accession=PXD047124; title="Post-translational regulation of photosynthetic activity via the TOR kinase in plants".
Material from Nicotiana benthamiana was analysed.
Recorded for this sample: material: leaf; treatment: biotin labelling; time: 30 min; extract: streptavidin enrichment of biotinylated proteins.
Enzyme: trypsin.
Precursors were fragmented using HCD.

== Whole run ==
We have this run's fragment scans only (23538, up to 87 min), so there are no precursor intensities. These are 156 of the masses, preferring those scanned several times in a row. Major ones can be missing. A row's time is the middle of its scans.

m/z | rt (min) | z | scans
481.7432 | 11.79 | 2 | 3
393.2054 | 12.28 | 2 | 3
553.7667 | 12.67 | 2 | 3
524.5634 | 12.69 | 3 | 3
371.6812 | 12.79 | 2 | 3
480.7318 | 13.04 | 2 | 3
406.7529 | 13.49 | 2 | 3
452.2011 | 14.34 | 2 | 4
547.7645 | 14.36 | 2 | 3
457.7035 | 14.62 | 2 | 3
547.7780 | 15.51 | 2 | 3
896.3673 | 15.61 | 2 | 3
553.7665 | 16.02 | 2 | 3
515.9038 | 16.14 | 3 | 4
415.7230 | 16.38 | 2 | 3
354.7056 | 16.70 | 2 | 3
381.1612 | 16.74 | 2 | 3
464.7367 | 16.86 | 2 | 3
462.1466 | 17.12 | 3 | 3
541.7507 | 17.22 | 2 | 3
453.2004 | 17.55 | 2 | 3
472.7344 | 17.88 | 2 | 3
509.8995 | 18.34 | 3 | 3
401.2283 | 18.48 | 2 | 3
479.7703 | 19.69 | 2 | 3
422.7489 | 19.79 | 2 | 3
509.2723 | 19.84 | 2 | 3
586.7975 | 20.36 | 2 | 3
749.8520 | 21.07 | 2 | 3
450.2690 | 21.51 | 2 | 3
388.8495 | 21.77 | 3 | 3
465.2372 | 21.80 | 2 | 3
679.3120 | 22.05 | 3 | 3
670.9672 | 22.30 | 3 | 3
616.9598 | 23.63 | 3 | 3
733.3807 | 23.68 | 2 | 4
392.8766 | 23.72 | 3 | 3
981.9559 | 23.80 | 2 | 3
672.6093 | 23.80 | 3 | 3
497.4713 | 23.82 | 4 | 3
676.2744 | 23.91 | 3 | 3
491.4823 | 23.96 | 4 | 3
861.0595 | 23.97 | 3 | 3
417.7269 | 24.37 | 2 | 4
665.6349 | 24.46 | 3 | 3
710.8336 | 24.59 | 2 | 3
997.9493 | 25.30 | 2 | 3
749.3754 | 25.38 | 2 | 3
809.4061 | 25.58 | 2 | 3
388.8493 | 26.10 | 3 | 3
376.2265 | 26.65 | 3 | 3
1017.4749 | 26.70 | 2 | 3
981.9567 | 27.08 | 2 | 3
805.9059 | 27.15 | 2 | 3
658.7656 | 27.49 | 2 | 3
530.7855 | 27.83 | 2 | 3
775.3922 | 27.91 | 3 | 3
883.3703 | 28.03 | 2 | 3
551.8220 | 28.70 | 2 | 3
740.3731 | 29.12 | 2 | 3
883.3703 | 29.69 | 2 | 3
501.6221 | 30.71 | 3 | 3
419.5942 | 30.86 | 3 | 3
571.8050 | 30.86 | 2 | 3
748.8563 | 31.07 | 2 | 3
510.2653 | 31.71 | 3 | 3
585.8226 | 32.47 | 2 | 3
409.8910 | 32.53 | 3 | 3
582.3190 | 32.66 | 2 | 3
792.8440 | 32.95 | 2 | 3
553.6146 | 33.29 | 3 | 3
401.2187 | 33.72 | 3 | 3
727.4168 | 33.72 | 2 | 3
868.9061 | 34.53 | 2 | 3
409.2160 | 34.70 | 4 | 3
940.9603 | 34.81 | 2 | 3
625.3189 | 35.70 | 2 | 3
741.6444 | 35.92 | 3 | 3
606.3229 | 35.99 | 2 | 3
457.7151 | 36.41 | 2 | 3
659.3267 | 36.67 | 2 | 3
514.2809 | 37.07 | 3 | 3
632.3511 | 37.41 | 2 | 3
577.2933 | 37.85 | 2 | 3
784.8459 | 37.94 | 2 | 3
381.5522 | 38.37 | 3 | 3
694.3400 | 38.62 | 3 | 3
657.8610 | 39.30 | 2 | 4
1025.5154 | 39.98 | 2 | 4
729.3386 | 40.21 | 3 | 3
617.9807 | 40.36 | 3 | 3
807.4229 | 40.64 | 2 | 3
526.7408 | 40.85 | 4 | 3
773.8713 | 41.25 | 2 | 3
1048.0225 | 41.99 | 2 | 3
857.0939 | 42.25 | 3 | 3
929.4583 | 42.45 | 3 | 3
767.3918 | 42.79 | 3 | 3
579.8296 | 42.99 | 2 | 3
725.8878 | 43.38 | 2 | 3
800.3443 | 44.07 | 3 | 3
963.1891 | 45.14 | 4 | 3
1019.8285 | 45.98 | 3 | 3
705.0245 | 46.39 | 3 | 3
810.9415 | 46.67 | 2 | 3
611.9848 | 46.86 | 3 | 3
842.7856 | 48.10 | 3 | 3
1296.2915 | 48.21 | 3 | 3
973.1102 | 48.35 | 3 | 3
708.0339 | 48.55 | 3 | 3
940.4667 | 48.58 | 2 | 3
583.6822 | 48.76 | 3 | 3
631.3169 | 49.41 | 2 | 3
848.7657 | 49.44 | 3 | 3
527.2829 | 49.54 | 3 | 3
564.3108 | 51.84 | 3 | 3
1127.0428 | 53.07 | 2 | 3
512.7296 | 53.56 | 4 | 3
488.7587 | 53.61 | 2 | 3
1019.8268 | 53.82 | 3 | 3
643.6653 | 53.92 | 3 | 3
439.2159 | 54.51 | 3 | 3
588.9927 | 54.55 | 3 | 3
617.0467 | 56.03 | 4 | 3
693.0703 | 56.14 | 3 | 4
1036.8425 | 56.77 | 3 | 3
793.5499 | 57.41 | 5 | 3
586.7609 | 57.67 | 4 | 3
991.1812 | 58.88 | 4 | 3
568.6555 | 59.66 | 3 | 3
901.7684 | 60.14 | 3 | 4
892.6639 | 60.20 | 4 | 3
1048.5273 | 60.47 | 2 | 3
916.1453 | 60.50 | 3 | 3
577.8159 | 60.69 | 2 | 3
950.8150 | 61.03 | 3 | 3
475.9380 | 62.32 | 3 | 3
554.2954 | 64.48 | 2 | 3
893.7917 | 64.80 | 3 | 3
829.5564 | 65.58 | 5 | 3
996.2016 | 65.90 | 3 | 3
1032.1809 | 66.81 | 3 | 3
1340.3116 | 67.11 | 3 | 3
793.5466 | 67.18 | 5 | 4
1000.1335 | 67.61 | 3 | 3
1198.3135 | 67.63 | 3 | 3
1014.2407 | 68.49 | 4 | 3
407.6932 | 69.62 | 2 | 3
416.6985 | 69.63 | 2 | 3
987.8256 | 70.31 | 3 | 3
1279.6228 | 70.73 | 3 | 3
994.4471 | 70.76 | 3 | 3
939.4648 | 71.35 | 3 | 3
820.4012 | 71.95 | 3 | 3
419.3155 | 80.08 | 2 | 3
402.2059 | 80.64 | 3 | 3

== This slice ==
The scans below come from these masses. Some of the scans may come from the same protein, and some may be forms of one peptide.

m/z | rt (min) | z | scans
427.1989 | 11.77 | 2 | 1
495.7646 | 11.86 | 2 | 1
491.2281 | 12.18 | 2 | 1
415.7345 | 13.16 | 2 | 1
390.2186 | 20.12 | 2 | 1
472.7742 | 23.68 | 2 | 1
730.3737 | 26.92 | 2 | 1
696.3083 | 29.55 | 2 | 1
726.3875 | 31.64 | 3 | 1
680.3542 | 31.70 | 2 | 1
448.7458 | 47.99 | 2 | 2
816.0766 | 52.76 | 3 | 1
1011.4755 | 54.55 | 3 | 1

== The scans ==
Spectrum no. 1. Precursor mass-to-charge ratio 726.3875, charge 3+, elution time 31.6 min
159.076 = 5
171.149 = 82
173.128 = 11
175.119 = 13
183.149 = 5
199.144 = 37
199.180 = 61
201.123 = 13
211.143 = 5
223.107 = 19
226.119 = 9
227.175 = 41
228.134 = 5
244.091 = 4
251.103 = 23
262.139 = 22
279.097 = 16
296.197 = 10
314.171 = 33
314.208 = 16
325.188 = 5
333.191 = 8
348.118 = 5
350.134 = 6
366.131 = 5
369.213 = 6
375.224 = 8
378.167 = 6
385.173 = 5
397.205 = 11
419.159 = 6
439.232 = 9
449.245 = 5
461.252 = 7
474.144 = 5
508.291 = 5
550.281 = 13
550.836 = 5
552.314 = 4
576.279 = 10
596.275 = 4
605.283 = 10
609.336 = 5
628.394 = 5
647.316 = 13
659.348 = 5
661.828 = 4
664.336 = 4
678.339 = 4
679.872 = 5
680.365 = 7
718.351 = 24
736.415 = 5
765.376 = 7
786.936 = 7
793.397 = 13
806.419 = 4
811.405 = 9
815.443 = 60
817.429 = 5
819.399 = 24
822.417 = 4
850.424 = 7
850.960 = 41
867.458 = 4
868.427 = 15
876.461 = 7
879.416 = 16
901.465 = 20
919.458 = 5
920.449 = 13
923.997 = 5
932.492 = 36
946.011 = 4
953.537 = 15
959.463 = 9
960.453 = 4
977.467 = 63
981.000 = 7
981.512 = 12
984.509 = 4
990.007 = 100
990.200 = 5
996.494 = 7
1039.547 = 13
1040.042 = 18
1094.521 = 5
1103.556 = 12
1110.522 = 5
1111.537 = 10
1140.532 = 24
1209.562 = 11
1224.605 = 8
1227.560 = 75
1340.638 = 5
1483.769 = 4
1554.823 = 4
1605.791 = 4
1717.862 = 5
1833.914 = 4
Best hit: VVDYAGTLVRPSVTTNEIDK
Reliability: near certain, 99%
From: Methionine aminopeptidase (LOC104243358, A0A1U7YC67, Nicotiana sylvestris)
Peak identities: y2 at 262.139; y3 at 375.224; y10 at 1103.556; y12(2+) at 679.872; y13(2+) at 736.415; y14(2+) at 786.936; y15(2+) at 815.443; y16(2+) at 850.960; y17(2+) at 932.492; y18(2+) at 990.007; y19(2+) at 1039.547; b2 at 199.144; b3 at 314.171; b6 at 605.283; y8-H2O at 901.465; y18-H2O(2+) at 981.000; a2 at 171.149; internal-TLV-H2O at 296.197; internal-TLV at 314.208; internal-DYA at 350.134; internal-VDY at 378.167; y19(2+)+i at 1040.042

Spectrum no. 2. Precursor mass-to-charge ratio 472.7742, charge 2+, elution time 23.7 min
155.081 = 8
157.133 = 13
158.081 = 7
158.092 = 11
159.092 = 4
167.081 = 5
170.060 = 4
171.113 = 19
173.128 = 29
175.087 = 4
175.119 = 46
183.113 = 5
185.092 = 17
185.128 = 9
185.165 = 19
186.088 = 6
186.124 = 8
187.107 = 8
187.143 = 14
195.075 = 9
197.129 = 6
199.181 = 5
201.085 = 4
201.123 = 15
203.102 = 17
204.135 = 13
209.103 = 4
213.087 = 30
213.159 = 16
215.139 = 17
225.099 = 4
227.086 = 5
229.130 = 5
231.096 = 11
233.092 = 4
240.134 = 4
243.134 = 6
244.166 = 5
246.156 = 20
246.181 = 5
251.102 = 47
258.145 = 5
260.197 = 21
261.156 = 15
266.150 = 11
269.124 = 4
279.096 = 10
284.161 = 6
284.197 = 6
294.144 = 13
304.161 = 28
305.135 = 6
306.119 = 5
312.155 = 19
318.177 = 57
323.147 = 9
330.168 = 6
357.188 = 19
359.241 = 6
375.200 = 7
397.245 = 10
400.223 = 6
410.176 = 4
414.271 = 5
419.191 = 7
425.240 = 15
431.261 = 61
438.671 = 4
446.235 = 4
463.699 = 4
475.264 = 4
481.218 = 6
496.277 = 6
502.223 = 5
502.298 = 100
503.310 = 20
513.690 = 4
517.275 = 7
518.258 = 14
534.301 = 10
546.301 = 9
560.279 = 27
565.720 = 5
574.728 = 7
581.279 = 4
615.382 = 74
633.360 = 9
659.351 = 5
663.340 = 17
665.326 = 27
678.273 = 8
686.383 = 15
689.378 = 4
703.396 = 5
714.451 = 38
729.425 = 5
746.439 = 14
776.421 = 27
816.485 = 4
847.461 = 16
Best hit: ETVLALGGGK
Reliability: near certain, 99%
From: oligopeptidase A (LOC104245923, A0A1U7YL20, Nicotiana sylvestris)
Peak identities: y2 at 204.135; y3 at 261.156; y4 at 318.177; y5 at 431.261; y6 at 502.298; y7 at 615.382; y8 at 714.451; b2 at 231.096; b3 at 330.168; y2-H2O at 186.124; y2-NH3 at 187.107; b2-H2O at 213.087; b3-H2O at 312.155; b4-H2O at 425.240; b5-H2O at 496.277; a2 at 203.102; internal-VLA at 284.197

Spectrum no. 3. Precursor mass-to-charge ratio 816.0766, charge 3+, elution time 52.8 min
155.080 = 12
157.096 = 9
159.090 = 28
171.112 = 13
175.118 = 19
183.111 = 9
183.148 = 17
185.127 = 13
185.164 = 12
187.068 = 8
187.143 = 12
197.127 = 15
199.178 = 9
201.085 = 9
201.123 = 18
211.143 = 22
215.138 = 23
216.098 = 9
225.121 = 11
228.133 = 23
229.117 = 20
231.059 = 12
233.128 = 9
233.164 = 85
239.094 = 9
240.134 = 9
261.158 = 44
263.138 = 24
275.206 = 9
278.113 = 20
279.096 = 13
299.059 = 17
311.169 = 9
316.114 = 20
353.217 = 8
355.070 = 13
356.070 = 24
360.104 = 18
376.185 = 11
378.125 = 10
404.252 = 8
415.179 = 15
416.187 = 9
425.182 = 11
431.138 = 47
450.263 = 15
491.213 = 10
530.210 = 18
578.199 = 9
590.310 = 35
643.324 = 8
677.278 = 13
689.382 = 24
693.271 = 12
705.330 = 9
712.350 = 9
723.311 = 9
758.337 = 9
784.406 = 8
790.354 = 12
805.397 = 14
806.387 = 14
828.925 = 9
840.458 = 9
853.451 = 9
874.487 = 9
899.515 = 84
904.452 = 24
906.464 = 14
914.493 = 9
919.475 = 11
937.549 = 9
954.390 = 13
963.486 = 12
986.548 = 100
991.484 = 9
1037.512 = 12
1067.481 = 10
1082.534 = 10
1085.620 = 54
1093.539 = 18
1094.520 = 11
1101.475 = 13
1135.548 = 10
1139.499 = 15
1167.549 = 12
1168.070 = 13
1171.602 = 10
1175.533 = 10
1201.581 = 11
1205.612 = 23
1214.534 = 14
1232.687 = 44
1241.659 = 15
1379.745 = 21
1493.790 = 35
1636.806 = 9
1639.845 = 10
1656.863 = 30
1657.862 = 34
Best hit: IFDDEAVYNFFVSPIVGEEKK
Reliability: near certain, 99%
From: ATP synthase delta chain, chloroplastic (LOC104229705, A0A1U7X2J7, Nicotiana sylvestris)
Peak identities: y2 at 275.206; y3 at 404.252; y5 at 590.310; y6 at 689.382; y8 at 899.515; y8(2+) at 450.263; y9 at 986.548; y10 at 1085.620; y11 at 1232.687; y12 at 1379.745; y13 at 1493.790; y14 at 1656.863; y14(2+) at 828.925; y19(2+) at 1093.539; b2 at 261.158; b3 at 376.185; b4 at 491.213; b7 at 790.354; b9 at 1067.481; b10 at 1214.534; y14-NH3 at 1639.845; a2 at 233.164; internal-DEA at 316.114; internal-DDE at 360.104; internal-DEAV at 415.179; internal-YNF at 425.182; internal-DDEA at 431.138; y14+i at 1657.862

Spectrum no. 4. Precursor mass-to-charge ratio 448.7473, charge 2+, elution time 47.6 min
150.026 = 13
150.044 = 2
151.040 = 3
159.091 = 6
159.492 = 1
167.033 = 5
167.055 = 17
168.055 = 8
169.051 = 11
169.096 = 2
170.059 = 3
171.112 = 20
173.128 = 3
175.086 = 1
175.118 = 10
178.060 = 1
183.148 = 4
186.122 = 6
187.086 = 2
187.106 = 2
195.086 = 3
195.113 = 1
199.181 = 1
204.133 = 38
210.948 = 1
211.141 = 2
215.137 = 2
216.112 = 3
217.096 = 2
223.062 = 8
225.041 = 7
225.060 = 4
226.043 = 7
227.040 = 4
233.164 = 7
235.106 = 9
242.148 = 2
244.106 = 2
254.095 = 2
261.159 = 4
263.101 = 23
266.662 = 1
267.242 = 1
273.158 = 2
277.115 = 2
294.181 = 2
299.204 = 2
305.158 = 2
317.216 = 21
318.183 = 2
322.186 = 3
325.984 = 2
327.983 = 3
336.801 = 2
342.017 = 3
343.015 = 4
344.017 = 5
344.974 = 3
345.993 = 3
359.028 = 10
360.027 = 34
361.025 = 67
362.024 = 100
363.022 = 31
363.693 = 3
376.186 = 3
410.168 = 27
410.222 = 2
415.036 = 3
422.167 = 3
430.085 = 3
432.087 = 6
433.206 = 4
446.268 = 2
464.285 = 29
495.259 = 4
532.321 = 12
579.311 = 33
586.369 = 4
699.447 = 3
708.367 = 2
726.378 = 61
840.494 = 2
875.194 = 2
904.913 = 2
Best hit: GLFDFIGK
Reliability: toss-up, 50%
Other possibilities: GLFDFLGK (toss-up, 50%)
From: Phosphoprotein ECPP44-like (LOC104241814, A0A1U7XVW3, Nicotiana sylvestris)
Peak identities for the leading candidate: y2 at 204.133; y3 at 317.216; y4 at 464.285; y5 at 579.311; y6 at 726.378; y6(2+) at 363.693; b2 at 171.112; b3 at 318.183; b4 at 433.206; y2-H2O at 186.122; y2-NH3 at 187.106; y3-H2O at 299.204; y6-H2O at 708.367; internal-LFD at 376.186; internal-FDF at 410.168

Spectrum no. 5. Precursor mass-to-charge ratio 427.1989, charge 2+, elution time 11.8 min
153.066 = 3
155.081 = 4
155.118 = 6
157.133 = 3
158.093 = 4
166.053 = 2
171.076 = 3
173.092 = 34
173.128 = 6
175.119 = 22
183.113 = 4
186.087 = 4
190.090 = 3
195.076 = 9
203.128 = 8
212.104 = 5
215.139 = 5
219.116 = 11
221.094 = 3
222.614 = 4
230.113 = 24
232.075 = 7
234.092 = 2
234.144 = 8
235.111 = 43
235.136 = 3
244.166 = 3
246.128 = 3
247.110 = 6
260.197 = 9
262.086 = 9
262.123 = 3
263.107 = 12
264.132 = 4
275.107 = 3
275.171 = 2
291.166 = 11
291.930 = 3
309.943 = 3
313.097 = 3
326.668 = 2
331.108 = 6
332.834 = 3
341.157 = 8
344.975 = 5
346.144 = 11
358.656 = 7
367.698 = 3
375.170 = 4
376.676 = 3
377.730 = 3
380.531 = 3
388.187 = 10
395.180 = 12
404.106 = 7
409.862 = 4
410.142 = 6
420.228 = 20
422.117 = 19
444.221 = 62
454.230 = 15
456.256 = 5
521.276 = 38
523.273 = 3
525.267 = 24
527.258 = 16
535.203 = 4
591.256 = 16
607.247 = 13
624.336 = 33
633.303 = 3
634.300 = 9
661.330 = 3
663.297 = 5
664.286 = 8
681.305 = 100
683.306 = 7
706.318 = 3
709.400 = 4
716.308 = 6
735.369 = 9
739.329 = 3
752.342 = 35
Best hit: TAC(+57.02)TC(+57.02)LK
Reliability: near certain, 98%
From: Non-specific lipid-transfer protein (LOC104216445, A0A1U7VQZ7, Nicotiana sylvestris)
Peak identities: y2 at 260.197; y3 at 420.228; y4 at 521.276; y5 at 681.305; y5(2+) at 341.157; y6 at 752.342; y6(2+) at 376.676; b2 at 173.092; y5-H2O at 663.297; y5-NH3 at 664.286; b2-H2O at 155.081; internal-TC(+57.02)L at 375.170; internal-C(+57.02)TC(+57.02)-H2O at 404.106; internal-C(+57.02)TC(+57.02) at 422.117; internal-C(+57.02)TC(+57.02)L at 535.203

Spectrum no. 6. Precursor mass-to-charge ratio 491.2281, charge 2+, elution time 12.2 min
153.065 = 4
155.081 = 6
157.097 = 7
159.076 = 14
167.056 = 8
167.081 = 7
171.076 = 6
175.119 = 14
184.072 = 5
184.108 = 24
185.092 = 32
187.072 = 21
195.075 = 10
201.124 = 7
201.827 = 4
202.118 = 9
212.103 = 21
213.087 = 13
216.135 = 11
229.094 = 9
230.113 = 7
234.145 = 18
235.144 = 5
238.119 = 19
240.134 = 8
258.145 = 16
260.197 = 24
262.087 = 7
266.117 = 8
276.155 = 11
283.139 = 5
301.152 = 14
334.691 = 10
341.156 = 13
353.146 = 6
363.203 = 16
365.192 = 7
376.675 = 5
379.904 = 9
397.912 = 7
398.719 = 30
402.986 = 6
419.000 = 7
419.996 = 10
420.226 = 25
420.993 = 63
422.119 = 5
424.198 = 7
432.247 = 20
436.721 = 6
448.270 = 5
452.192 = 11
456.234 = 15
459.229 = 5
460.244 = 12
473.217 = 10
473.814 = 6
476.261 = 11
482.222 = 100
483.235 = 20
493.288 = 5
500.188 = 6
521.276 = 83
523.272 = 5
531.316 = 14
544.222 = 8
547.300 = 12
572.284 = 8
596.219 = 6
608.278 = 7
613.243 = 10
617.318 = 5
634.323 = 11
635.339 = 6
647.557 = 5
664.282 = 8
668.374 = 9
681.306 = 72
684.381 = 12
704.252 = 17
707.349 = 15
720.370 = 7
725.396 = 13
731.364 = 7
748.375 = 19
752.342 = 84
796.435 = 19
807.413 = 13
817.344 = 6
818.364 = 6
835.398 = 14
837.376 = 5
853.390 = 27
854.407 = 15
Compared with scan 5, this peptide measures about 128.06 Da heavier. Shared peaks include scan 5's y2, y3, y4, y5, y5(2+), y6 and y6(2+). Moved by the same mass: that scan's b2 to 301.152 (b3 here).
Best hit: QTAC(+57.02)TC(+57.02)LK
Reliability: near certain, 99%
From: a variant or close relative of Non-specific lipid-transfer protein (LOC104216445, A0A1U7VQZ7, Nicotiana sylvestris)
Peak identities: y2 at 260.197; y3 at 420.226; y4 at 521.276; y5 at 681.306; y5(2+) at 341.156; y6 at 752.342; y6(2+) at 376.675; y7 at 853.390; b2 at 230.113; b3 at 301.152; y5-NH3 at 664.282; b2-H2O at 212.103; b2-NH3 at 213.087; b3-H2O at 283.139; b5-H2O at 544.222; b6-H2O at 704.252; a2 at 202.118; precursor-H2O(2+) at 482.222; internal-C(+57.02)TC(+57.02) at 422.119
Apparently also in the isolation window: ADAGHVGVEK, 2+, precursor 491.75. Ions: b2 at 187.072; y2 at 276.155; y4 at 432.247; b5 at 452.192; y5 at 531.316; b7 at 608.278; y6 at 668.374; b8 at 707.349; y7 at 725.396; y8 at 796.435

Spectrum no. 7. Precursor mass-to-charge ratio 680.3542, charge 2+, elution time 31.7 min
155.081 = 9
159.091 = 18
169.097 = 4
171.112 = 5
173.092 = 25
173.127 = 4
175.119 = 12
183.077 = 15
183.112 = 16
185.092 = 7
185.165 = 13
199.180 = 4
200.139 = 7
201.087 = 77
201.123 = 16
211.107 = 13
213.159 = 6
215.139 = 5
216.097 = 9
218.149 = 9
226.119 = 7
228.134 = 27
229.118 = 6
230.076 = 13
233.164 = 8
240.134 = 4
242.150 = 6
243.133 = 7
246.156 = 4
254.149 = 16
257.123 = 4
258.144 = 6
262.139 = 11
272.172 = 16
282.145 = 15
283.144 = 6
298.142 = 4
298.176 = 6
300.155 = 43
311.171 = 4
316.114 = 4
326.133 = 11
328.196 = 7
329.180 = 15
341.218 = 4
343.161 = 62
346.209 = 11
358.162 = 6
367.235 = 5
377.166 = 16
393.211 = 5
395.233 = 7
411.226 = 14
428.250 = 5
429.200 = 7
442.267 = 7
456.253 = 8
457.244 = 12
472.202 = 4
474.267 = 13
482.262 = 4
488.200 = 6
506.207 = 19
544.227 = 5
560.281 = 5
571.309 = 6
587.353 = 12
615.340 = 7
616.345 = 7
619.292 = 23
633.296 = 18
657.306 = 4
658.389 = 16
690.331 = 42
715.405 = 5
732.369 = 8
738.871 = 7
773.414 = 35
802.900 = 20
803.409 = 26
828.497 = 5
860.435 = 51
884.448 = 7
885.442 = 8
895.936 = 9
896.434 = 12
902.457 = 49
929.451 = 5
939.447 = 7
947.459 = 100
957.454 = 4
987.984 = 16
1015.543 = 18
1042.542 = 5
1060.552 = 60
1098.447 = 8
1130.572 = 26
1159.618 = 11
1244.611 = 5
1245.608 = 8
Best hit: EAVLSGIALEDDK
Reliability: near certain, 99%
From: oligopeptidase A (LOC104245923, A0A1U7YL20, Nicotiana sylvestris)
Peak identities: y2 at 262.139; y3 at 377.166; y4 at 506.207; y5 at 619.292; y6 at 690.331; y7 at 803.409; y8 at 860.435; y9 at 947.459; y10 at 1060.552; y11 at 1159.618; b2 at 201.087; b3 at 300.155; y4-H2O at 488.200; y9-H2O at 929.451; y10-H2O at 1042.542; y11-H2O(2+) at 571.309; b2-H2O at 183.077; b3-H2O at 282.145; b4-H2O at 395.233; b5-H2O at 482.262; a2 at 173.092; internal-AV at 171.112; internal-LS-CO at 173.127; internal-LS-H2O at 183.112; internal-VL-CO at 185.165; internal-LS at 201.123; internal-VL at 213.159; internal-LE-CO at 215.139; internal-LSG-H2O at 240.134; internal-GIA at 242.150; internal-LE at 243.133; internal-LSG at 258.144; internal-SGIA at 329.180; internal-LED at 358.162; internal-ALED at 429.200
Apparently also in the isolation window: LNDLEDALQQAK, 2+, precursor 679.35. Ions: y2 at 218.149; b2 at 228.134; b3 at 343.161; y3 at 346.209; y4 at 474.267; y5 at 587.353; y6 at 658.389; y7 at 773.414; y8 at 902.457; y9 at 1015.543; y10 at 1130.572; y11 at 1244.611

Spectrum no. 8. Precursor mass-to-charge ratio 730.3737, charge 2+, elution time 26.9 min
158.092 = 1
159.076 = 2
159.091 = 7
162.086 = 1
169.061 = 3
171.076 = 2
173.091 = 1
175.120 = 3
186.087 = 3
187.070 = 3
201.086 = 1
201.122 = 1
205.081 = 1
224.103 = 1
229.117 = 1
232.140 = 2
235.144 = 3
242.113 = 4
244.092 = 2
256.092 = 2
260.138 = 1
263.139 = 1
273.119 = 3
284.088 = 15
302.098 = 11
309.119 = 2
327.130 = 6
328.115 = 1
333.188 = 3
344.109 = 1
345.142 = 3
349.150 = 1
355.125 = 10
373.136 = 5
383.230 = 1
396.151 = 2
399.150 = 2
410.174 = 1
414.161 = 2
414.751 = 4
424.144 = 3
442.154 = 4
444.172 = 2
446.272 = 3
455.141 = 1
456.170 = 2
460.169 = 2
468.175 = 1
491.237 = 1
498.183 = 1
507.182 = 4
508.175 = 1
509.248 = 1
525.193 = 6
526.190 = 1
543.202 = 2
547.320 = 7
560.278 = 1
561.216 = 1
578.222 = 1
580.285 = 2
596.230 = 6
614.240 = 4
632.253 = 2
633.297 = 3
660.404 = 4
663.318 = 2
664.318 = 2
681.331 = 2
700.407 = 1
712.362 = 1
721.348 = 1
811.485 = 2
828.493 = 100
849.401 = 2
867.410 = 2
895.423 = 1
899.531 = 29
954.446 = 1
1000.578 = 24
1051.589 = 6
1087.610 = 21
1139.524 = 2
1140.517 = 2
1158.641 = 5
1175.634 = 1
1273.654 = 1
Best hit: EGDASTAPALTLTGR
Reliability: likely, 75%
Peak identities: y1 at 175.120; y2 at 232.140; y3 at 333.188; y4 at 446.272; y5 at 547.320; y6 at 660.404; y8 at 828.493; y8(2+) at 414.751; y9 at 899.531; y10 at 1000.578; y11 at 1087.610; y12 at 1158.641; b2 at 187.070; b3 at 302.098; b4 at 373.136; b5 at 460.169; b6 at 561.216; b7 at 632.253; y1-NH3 at 158.092; b2-H2O at 169.061; b3-H2O at 284.088; b4-H2O at 355.125; b5-H2O at 442.154; b6-H2O at 543.202; b7-H2O at 614.240; b10-H2O at 895.423; a2 at 159.076; a4 at 345.142; internal-TA at 173.091; internal-GDA at 244.092; internal-PALT at 383.230

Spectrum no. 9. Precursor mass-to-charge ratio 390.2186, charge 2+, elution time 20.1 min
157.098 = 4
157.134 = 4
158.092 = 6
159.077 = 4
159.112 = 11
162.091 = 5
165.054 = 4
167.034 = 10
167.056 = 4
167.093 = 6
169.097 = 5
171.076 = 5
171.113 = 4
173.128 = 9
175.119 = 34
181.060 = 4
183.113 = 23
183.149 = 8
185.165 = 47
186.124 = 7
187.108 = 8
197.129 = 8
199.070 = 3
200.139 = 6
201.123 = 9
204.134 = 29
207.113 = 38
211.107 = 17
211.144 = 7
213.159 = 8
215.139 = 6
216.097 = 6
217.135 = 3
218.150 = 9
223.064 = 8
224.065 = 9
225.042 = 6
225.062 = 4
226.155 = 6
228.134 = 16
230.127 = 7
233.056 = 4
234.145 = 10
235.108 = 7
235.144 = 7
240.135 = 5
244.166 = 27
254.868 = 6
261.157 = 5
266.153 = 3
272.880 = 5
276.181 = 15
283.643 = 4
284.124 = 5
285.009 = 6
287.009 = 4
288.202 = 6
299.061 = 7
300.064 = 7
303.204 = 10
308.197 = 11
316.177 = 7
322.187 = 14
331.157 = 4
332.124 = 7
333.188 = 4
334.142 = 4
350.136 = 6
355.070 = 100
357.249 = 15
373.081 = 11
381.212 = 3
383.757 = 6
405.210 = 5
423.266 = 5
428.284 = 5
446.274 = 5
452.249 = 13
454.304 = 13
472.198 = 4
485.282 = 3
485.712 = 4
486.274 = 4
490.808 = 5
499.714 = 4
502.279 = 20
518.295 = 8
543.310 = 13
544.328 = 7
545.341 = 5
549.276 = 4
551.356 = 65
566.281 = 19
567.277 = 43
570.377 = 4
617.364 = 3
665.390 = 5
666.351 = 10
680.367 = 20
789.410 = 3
Best hit: VLDSFAK
Reliability: toss-up, 60%
Peak identities: y2 at 218.150; y4 at 452.249; y5 at 567.277; y6 at 680.367; b2 at 213.159; y2-H2O at 200.139; y2-NH3 at 201.123; a2 at 185.165; precursor-H2O(2+) at 381.212
Apparently also in the isolation window: SFDAPIK, 2+, precursor 389.21. Ions: b2 at 235.108; b3 at 350.136; y3 at 357.249; y4 at 428.284; y5 at 543.310

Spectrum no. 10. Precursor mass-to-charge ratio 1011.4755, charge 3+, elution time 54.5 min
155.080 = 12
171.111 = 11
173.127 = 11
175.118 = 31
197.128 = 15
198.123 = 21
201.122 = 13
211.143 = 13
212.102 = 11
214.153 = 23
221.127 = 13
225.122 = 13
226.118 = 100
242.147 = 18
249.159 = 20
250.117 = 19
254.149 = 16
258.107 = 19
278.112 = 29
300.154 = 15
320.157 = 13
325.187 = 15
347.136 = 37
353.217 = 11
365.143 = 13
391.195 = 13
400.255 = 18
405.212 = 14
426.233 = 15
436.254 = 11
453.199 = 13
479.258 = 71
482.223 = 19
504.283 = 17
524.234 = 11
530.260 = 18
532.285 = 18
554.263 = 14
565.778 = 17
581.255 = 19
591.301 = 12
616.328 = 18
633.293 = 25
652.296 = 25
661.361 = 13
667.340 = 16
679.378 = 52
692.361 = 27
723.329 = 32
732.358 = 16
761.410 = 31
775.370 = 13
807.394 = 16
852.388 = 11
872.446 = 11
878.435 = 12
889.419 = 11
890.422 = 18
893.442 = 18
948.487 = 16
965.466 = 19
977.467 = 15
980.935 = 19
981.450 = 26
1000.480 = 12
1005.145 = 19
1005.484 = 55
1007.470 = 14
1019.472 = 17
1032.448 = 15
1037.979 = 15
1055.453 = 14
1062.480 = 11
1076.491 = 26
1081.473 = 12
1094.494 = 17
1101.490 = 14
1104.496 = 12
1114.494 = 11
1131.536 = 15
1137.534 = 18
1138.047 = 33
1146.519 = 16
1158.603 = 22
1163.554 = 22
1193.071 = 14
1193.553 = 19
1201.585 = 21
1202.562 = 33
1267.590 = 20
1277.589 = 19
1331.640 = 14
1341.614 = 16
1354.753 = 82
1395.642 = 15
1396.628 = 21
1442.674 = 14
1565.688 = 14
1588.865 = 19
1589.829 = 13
Best hit: QIEQMQSLISDAEERGEQ(+0.98)ALQDAWQK
Reliability: toss-up, 40%
Peak identities: y4 at 532.285; y6 at 775.370; y17(2+) at 981.450; y18(2+) at 1037.979; y20(2+) at 1138.047; y22(2+) at 1267.590; y23(2+) at 1331.640; b2 at 242.147; b10 at 1158.603; b21(2+) at 1193.553; y21-H2O(2+) at 1193.071; b2-NH3 at 225.122; b4-NH3 at 482.223; b23-H2O(2+) at 1277.589; a2 at 214.153; precursor-H2O(3+) at 1005.484

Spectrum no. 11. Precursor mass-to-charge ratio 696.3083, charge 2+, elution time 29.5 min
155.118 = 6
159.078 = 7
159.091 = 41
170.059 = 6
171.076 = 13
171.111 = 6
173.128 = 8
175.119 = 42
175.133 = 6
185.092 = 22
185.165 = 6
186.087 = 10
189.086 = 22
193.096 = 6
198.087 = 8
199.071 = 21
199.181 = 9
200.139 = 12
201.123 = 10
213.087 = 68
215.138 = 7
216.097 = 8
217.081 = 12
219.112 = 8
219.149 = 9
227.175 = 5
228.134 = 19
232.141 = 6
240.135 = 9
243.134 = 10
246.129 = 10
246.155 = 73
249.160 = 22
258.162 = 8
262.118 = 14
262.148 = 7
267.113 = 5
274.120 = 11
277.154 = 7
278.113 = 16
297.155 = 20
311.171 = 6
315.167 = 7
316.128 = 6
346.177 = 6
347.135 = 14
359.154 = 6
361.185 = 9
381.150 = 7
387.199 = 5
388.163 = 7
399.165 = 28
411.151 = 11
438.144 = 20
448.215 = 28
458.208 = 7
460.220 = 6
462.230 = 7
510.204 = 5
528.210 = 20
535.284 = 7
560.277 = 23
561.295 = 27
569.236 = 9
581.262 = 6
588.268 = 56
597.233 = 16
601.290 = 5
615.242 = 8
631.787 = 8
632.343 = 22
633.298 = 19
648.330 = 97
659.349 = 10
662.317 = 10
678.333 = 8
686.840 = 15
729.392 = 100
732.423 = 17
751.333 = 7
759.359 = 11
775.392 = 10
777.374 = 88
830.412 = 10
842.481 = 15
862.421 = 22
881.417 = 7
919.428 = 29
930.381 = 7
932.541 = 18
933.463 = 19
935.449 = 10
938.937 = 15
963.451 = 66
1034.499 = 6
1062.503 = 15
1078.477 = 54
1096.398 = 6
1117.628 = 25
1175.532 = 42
Best hit: ESPDWESLSDAR
Reliability: near certain, 99%
From: oligopeptidase A (LOC104245923, A0A1U7YL20, Nicotiana sylvestris)
Peak identities: y1 at 175.119; y2 at 246.155; y3 at 361.185; y4 at 448.215; y5 at 561.295; y6 at 648.330; y7 at 777.374; y8 at 963.451; y9 at 1078.477; y10 at 1175.532; y10(2+) at 588.268; y11(2+) at 631.787; b2 at 217.081; b5 at 615.242; y7-H2O at 759.359; b2-H2O at 199.071; b4-H2O at 411.151; b5-H2O at 597.233; a2 at 189.086; internal-SL-CO at 173.128; internal-SP at 185.092; internal-SL at 201.123; internal-PD at 213.087; internal-WE at 316.128; internal-PDW at 399.165; internal-PDWE at 528.210; imm. W at 159.091

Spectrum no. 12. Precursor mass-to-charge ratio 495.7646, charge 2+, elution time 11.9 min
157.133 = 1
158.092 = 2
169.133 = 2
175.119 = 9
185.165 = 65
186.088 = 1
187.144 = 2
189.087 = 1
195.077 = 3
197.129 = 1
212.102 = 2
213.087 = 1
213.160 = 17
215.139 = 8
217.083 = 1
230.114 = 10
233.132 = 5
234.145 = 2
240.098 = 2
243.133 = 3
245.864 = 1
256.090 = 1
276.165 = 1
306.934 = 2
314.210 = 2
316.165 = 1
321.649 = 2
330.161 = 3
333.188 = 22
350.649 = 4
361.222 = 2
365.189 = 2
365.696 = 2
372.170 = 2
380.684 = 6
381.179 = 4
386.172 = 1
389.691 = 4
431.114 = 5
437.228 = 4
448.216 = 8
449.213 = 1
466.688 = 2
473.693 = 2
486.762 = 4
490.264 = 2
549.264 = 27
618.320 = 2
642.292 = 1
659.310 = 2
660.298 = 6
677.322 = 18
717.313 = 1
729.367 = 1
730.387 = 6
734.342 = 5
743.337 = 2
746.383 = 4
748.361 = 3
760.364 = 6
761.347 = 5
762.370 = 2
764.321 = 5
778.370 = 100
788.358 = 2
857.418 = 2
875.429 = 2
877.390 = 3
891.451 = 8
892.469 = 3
Best hit: VITQTDGTR
Reliability: near certain, 99%
From: 1-aminocyclopropane-1-carboxylate oxidase (ACO, Q43792, Nicotiana tabacum)
Peak identities: y1 at 175.119; y2 at 276.165; y3 at 333.188; y4 at 448.216; y5 at 549.264; y6 at 677.322; y7 at 778.370; y7(2+) at 389.691; y8 at 891.451; b2 at 213.160; b3 at 314.210; y1-NH3 at 158.092; y3-NH3 at 316.165; y6-H2O at 659.310; y6-NH3 at 660.298; y6-H2O(2+) at 330.161; y7-H2O at 760.364; y7-NH3 at 761.347; y7-H2O(2+) at 380.684; y7-NH3(2+) at 381.179; y8-H2O(2+) at 437.228; a2 at 185.165; precursor-H2O(2+) at 486.762; internal-IT-CO at 187.144; internal-TD-CO at 189.087; internal-IT-H2O at 197.129; internal-TQ-H2O at 212.102; internal-IT at 215.139; internal-TD at 217.083; internal-TQ at 230.114

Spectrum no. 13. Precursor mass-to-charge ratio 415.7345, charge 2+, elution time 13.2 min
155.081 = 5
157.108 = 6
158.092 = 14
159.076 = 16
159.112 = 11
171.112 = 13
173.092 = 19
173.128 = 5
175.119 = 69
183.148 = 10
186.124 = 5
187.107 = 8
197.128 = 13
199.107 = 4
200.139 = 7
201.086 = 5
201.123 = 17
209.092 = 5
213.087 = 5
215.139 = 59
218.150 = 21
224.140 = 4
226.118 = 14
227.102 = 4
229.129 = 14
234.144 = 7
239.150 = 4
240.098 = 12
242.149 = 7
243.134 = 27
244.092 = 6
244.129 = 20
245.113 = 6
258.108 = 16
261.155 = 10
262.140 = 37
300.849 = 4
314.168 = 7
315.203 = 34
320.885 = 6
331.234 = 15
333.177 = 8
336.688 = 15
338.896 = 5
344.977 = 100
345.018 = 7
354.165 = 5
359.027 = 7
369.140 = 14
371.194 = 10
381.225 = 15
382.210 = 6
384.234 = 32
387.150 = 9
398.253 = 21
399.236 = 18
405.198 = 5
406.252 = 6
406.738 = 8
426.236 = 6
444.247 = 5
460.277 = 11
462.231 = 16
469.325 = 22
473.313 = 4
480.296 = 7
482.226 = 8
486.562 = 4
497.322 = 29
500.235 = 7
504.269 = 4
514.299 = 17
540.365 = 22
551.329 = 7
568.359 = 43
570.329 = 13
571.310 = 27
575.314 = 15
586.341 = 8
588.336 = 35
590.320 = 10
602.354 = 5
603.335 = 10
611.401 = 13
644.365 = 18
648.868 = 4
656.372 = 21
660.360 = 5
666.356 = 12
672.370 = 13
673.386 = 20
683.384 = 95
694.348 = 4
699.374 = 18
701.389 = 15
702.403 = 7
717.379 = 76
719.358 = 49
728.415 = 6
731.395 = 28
Best hit: IEQELAK
Reliability: near certain, 98%
From: oligopeptidase A (LOC104245923, A0A1U7YL20, Nicotiana sylvestris)
Peak identities: y2 at 218.150; y3 at 331.234; y4 at 460.277; y5 at 588.336; y6 at 717.379; b2 at 243.134; b3 at 371.194; b4 at 500.235; y2-H2O at 200.139; y2-NH3 at 201.123; y5-H2O at 570.329; y5-NH3 at 571.310; y6-H2O at 699.374; b3-NH3 at 354.165; b4-H2O at 482.226; a2 at 215.139; internal-ELA at 314.168; internal-EQE-H2O at 369.140; internal-EQE at 387.150
Apparently also in the isolation window: RVQLADK, 2+, precursor 415.25. Ions: y2 at 262.140; y3 at 333.177; b3 at 384.234; b4 at 497.322; b5 at 568.359; y6 at 673.386; b6 at 683.384

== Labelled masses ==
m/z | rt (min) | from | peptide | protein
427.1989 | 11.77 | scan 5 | TAC(+57.02)TC(+57.02)LK | Non-specific lipid-transfer protein (A0A1U7VQZ7)
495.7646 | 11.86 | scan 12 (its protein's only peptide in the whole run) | VITQTDGTR | ACO (rests on one peptide)
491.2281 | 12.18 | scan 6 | QTAC(+57.02)TC(+57.02)LK | a variant or close relative of Non-specific lipid-transfer protein (A0A1U7VQZ7)
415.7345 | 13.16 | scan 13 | IEQELAK | oligopeptidase A (A0A1U7YL20)
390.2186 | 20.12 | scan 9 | VLDSFAK (uncertain) | -
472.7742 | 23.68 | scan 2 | ETVLALGGGK | oligopeptidase A (A0A1U7YL20)
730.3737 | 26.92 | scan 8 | EGDASTAPALTLTGR (uncertain) | -
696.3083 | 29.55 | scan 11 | ESPDWESLSDAR | oligopeptidase A (A0A1U7YL20)
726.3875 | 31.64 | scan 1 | VVDYAGTLVRPSVTTNEIDK | Methionine aminopeptidase (A0A1U7YC67)
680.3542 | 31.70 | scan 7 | EAVLSGIALEDDK | oligopeptidase A (A0A1U7YL20)
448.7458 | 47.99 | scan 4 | GLFDFIGK (I or L uncertain) | Phosphoprotein ECPP44-like (A0A1U7XVW3)
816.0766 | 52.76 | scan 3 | IFDDEAVYNFFVSPIVGEEKK | ATP synthase delta chain, chloroplastic (A0A1U7X2J7)
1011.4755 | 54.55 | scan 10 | QIEQMQSLISDAEERGEQ(+0.98)ALQDAWQK (only a guess) | -

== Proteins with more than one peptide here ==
- Scans 2, 7, 11 and 13: 4 peptides of oligopeptidase A (LOC104245923, A0A1U7YL20, Nicotiana sylvestris). These scans cover residues 203-214, 224-236, 243-249 and 744-753 of its 785 residues.
- Scans 5 and 6: 2 peptides of Non-specific lipid-transfer protein (LOC104216445, A0A1U7VQZ7, Nicotiana sylvestris) or of its close relatives.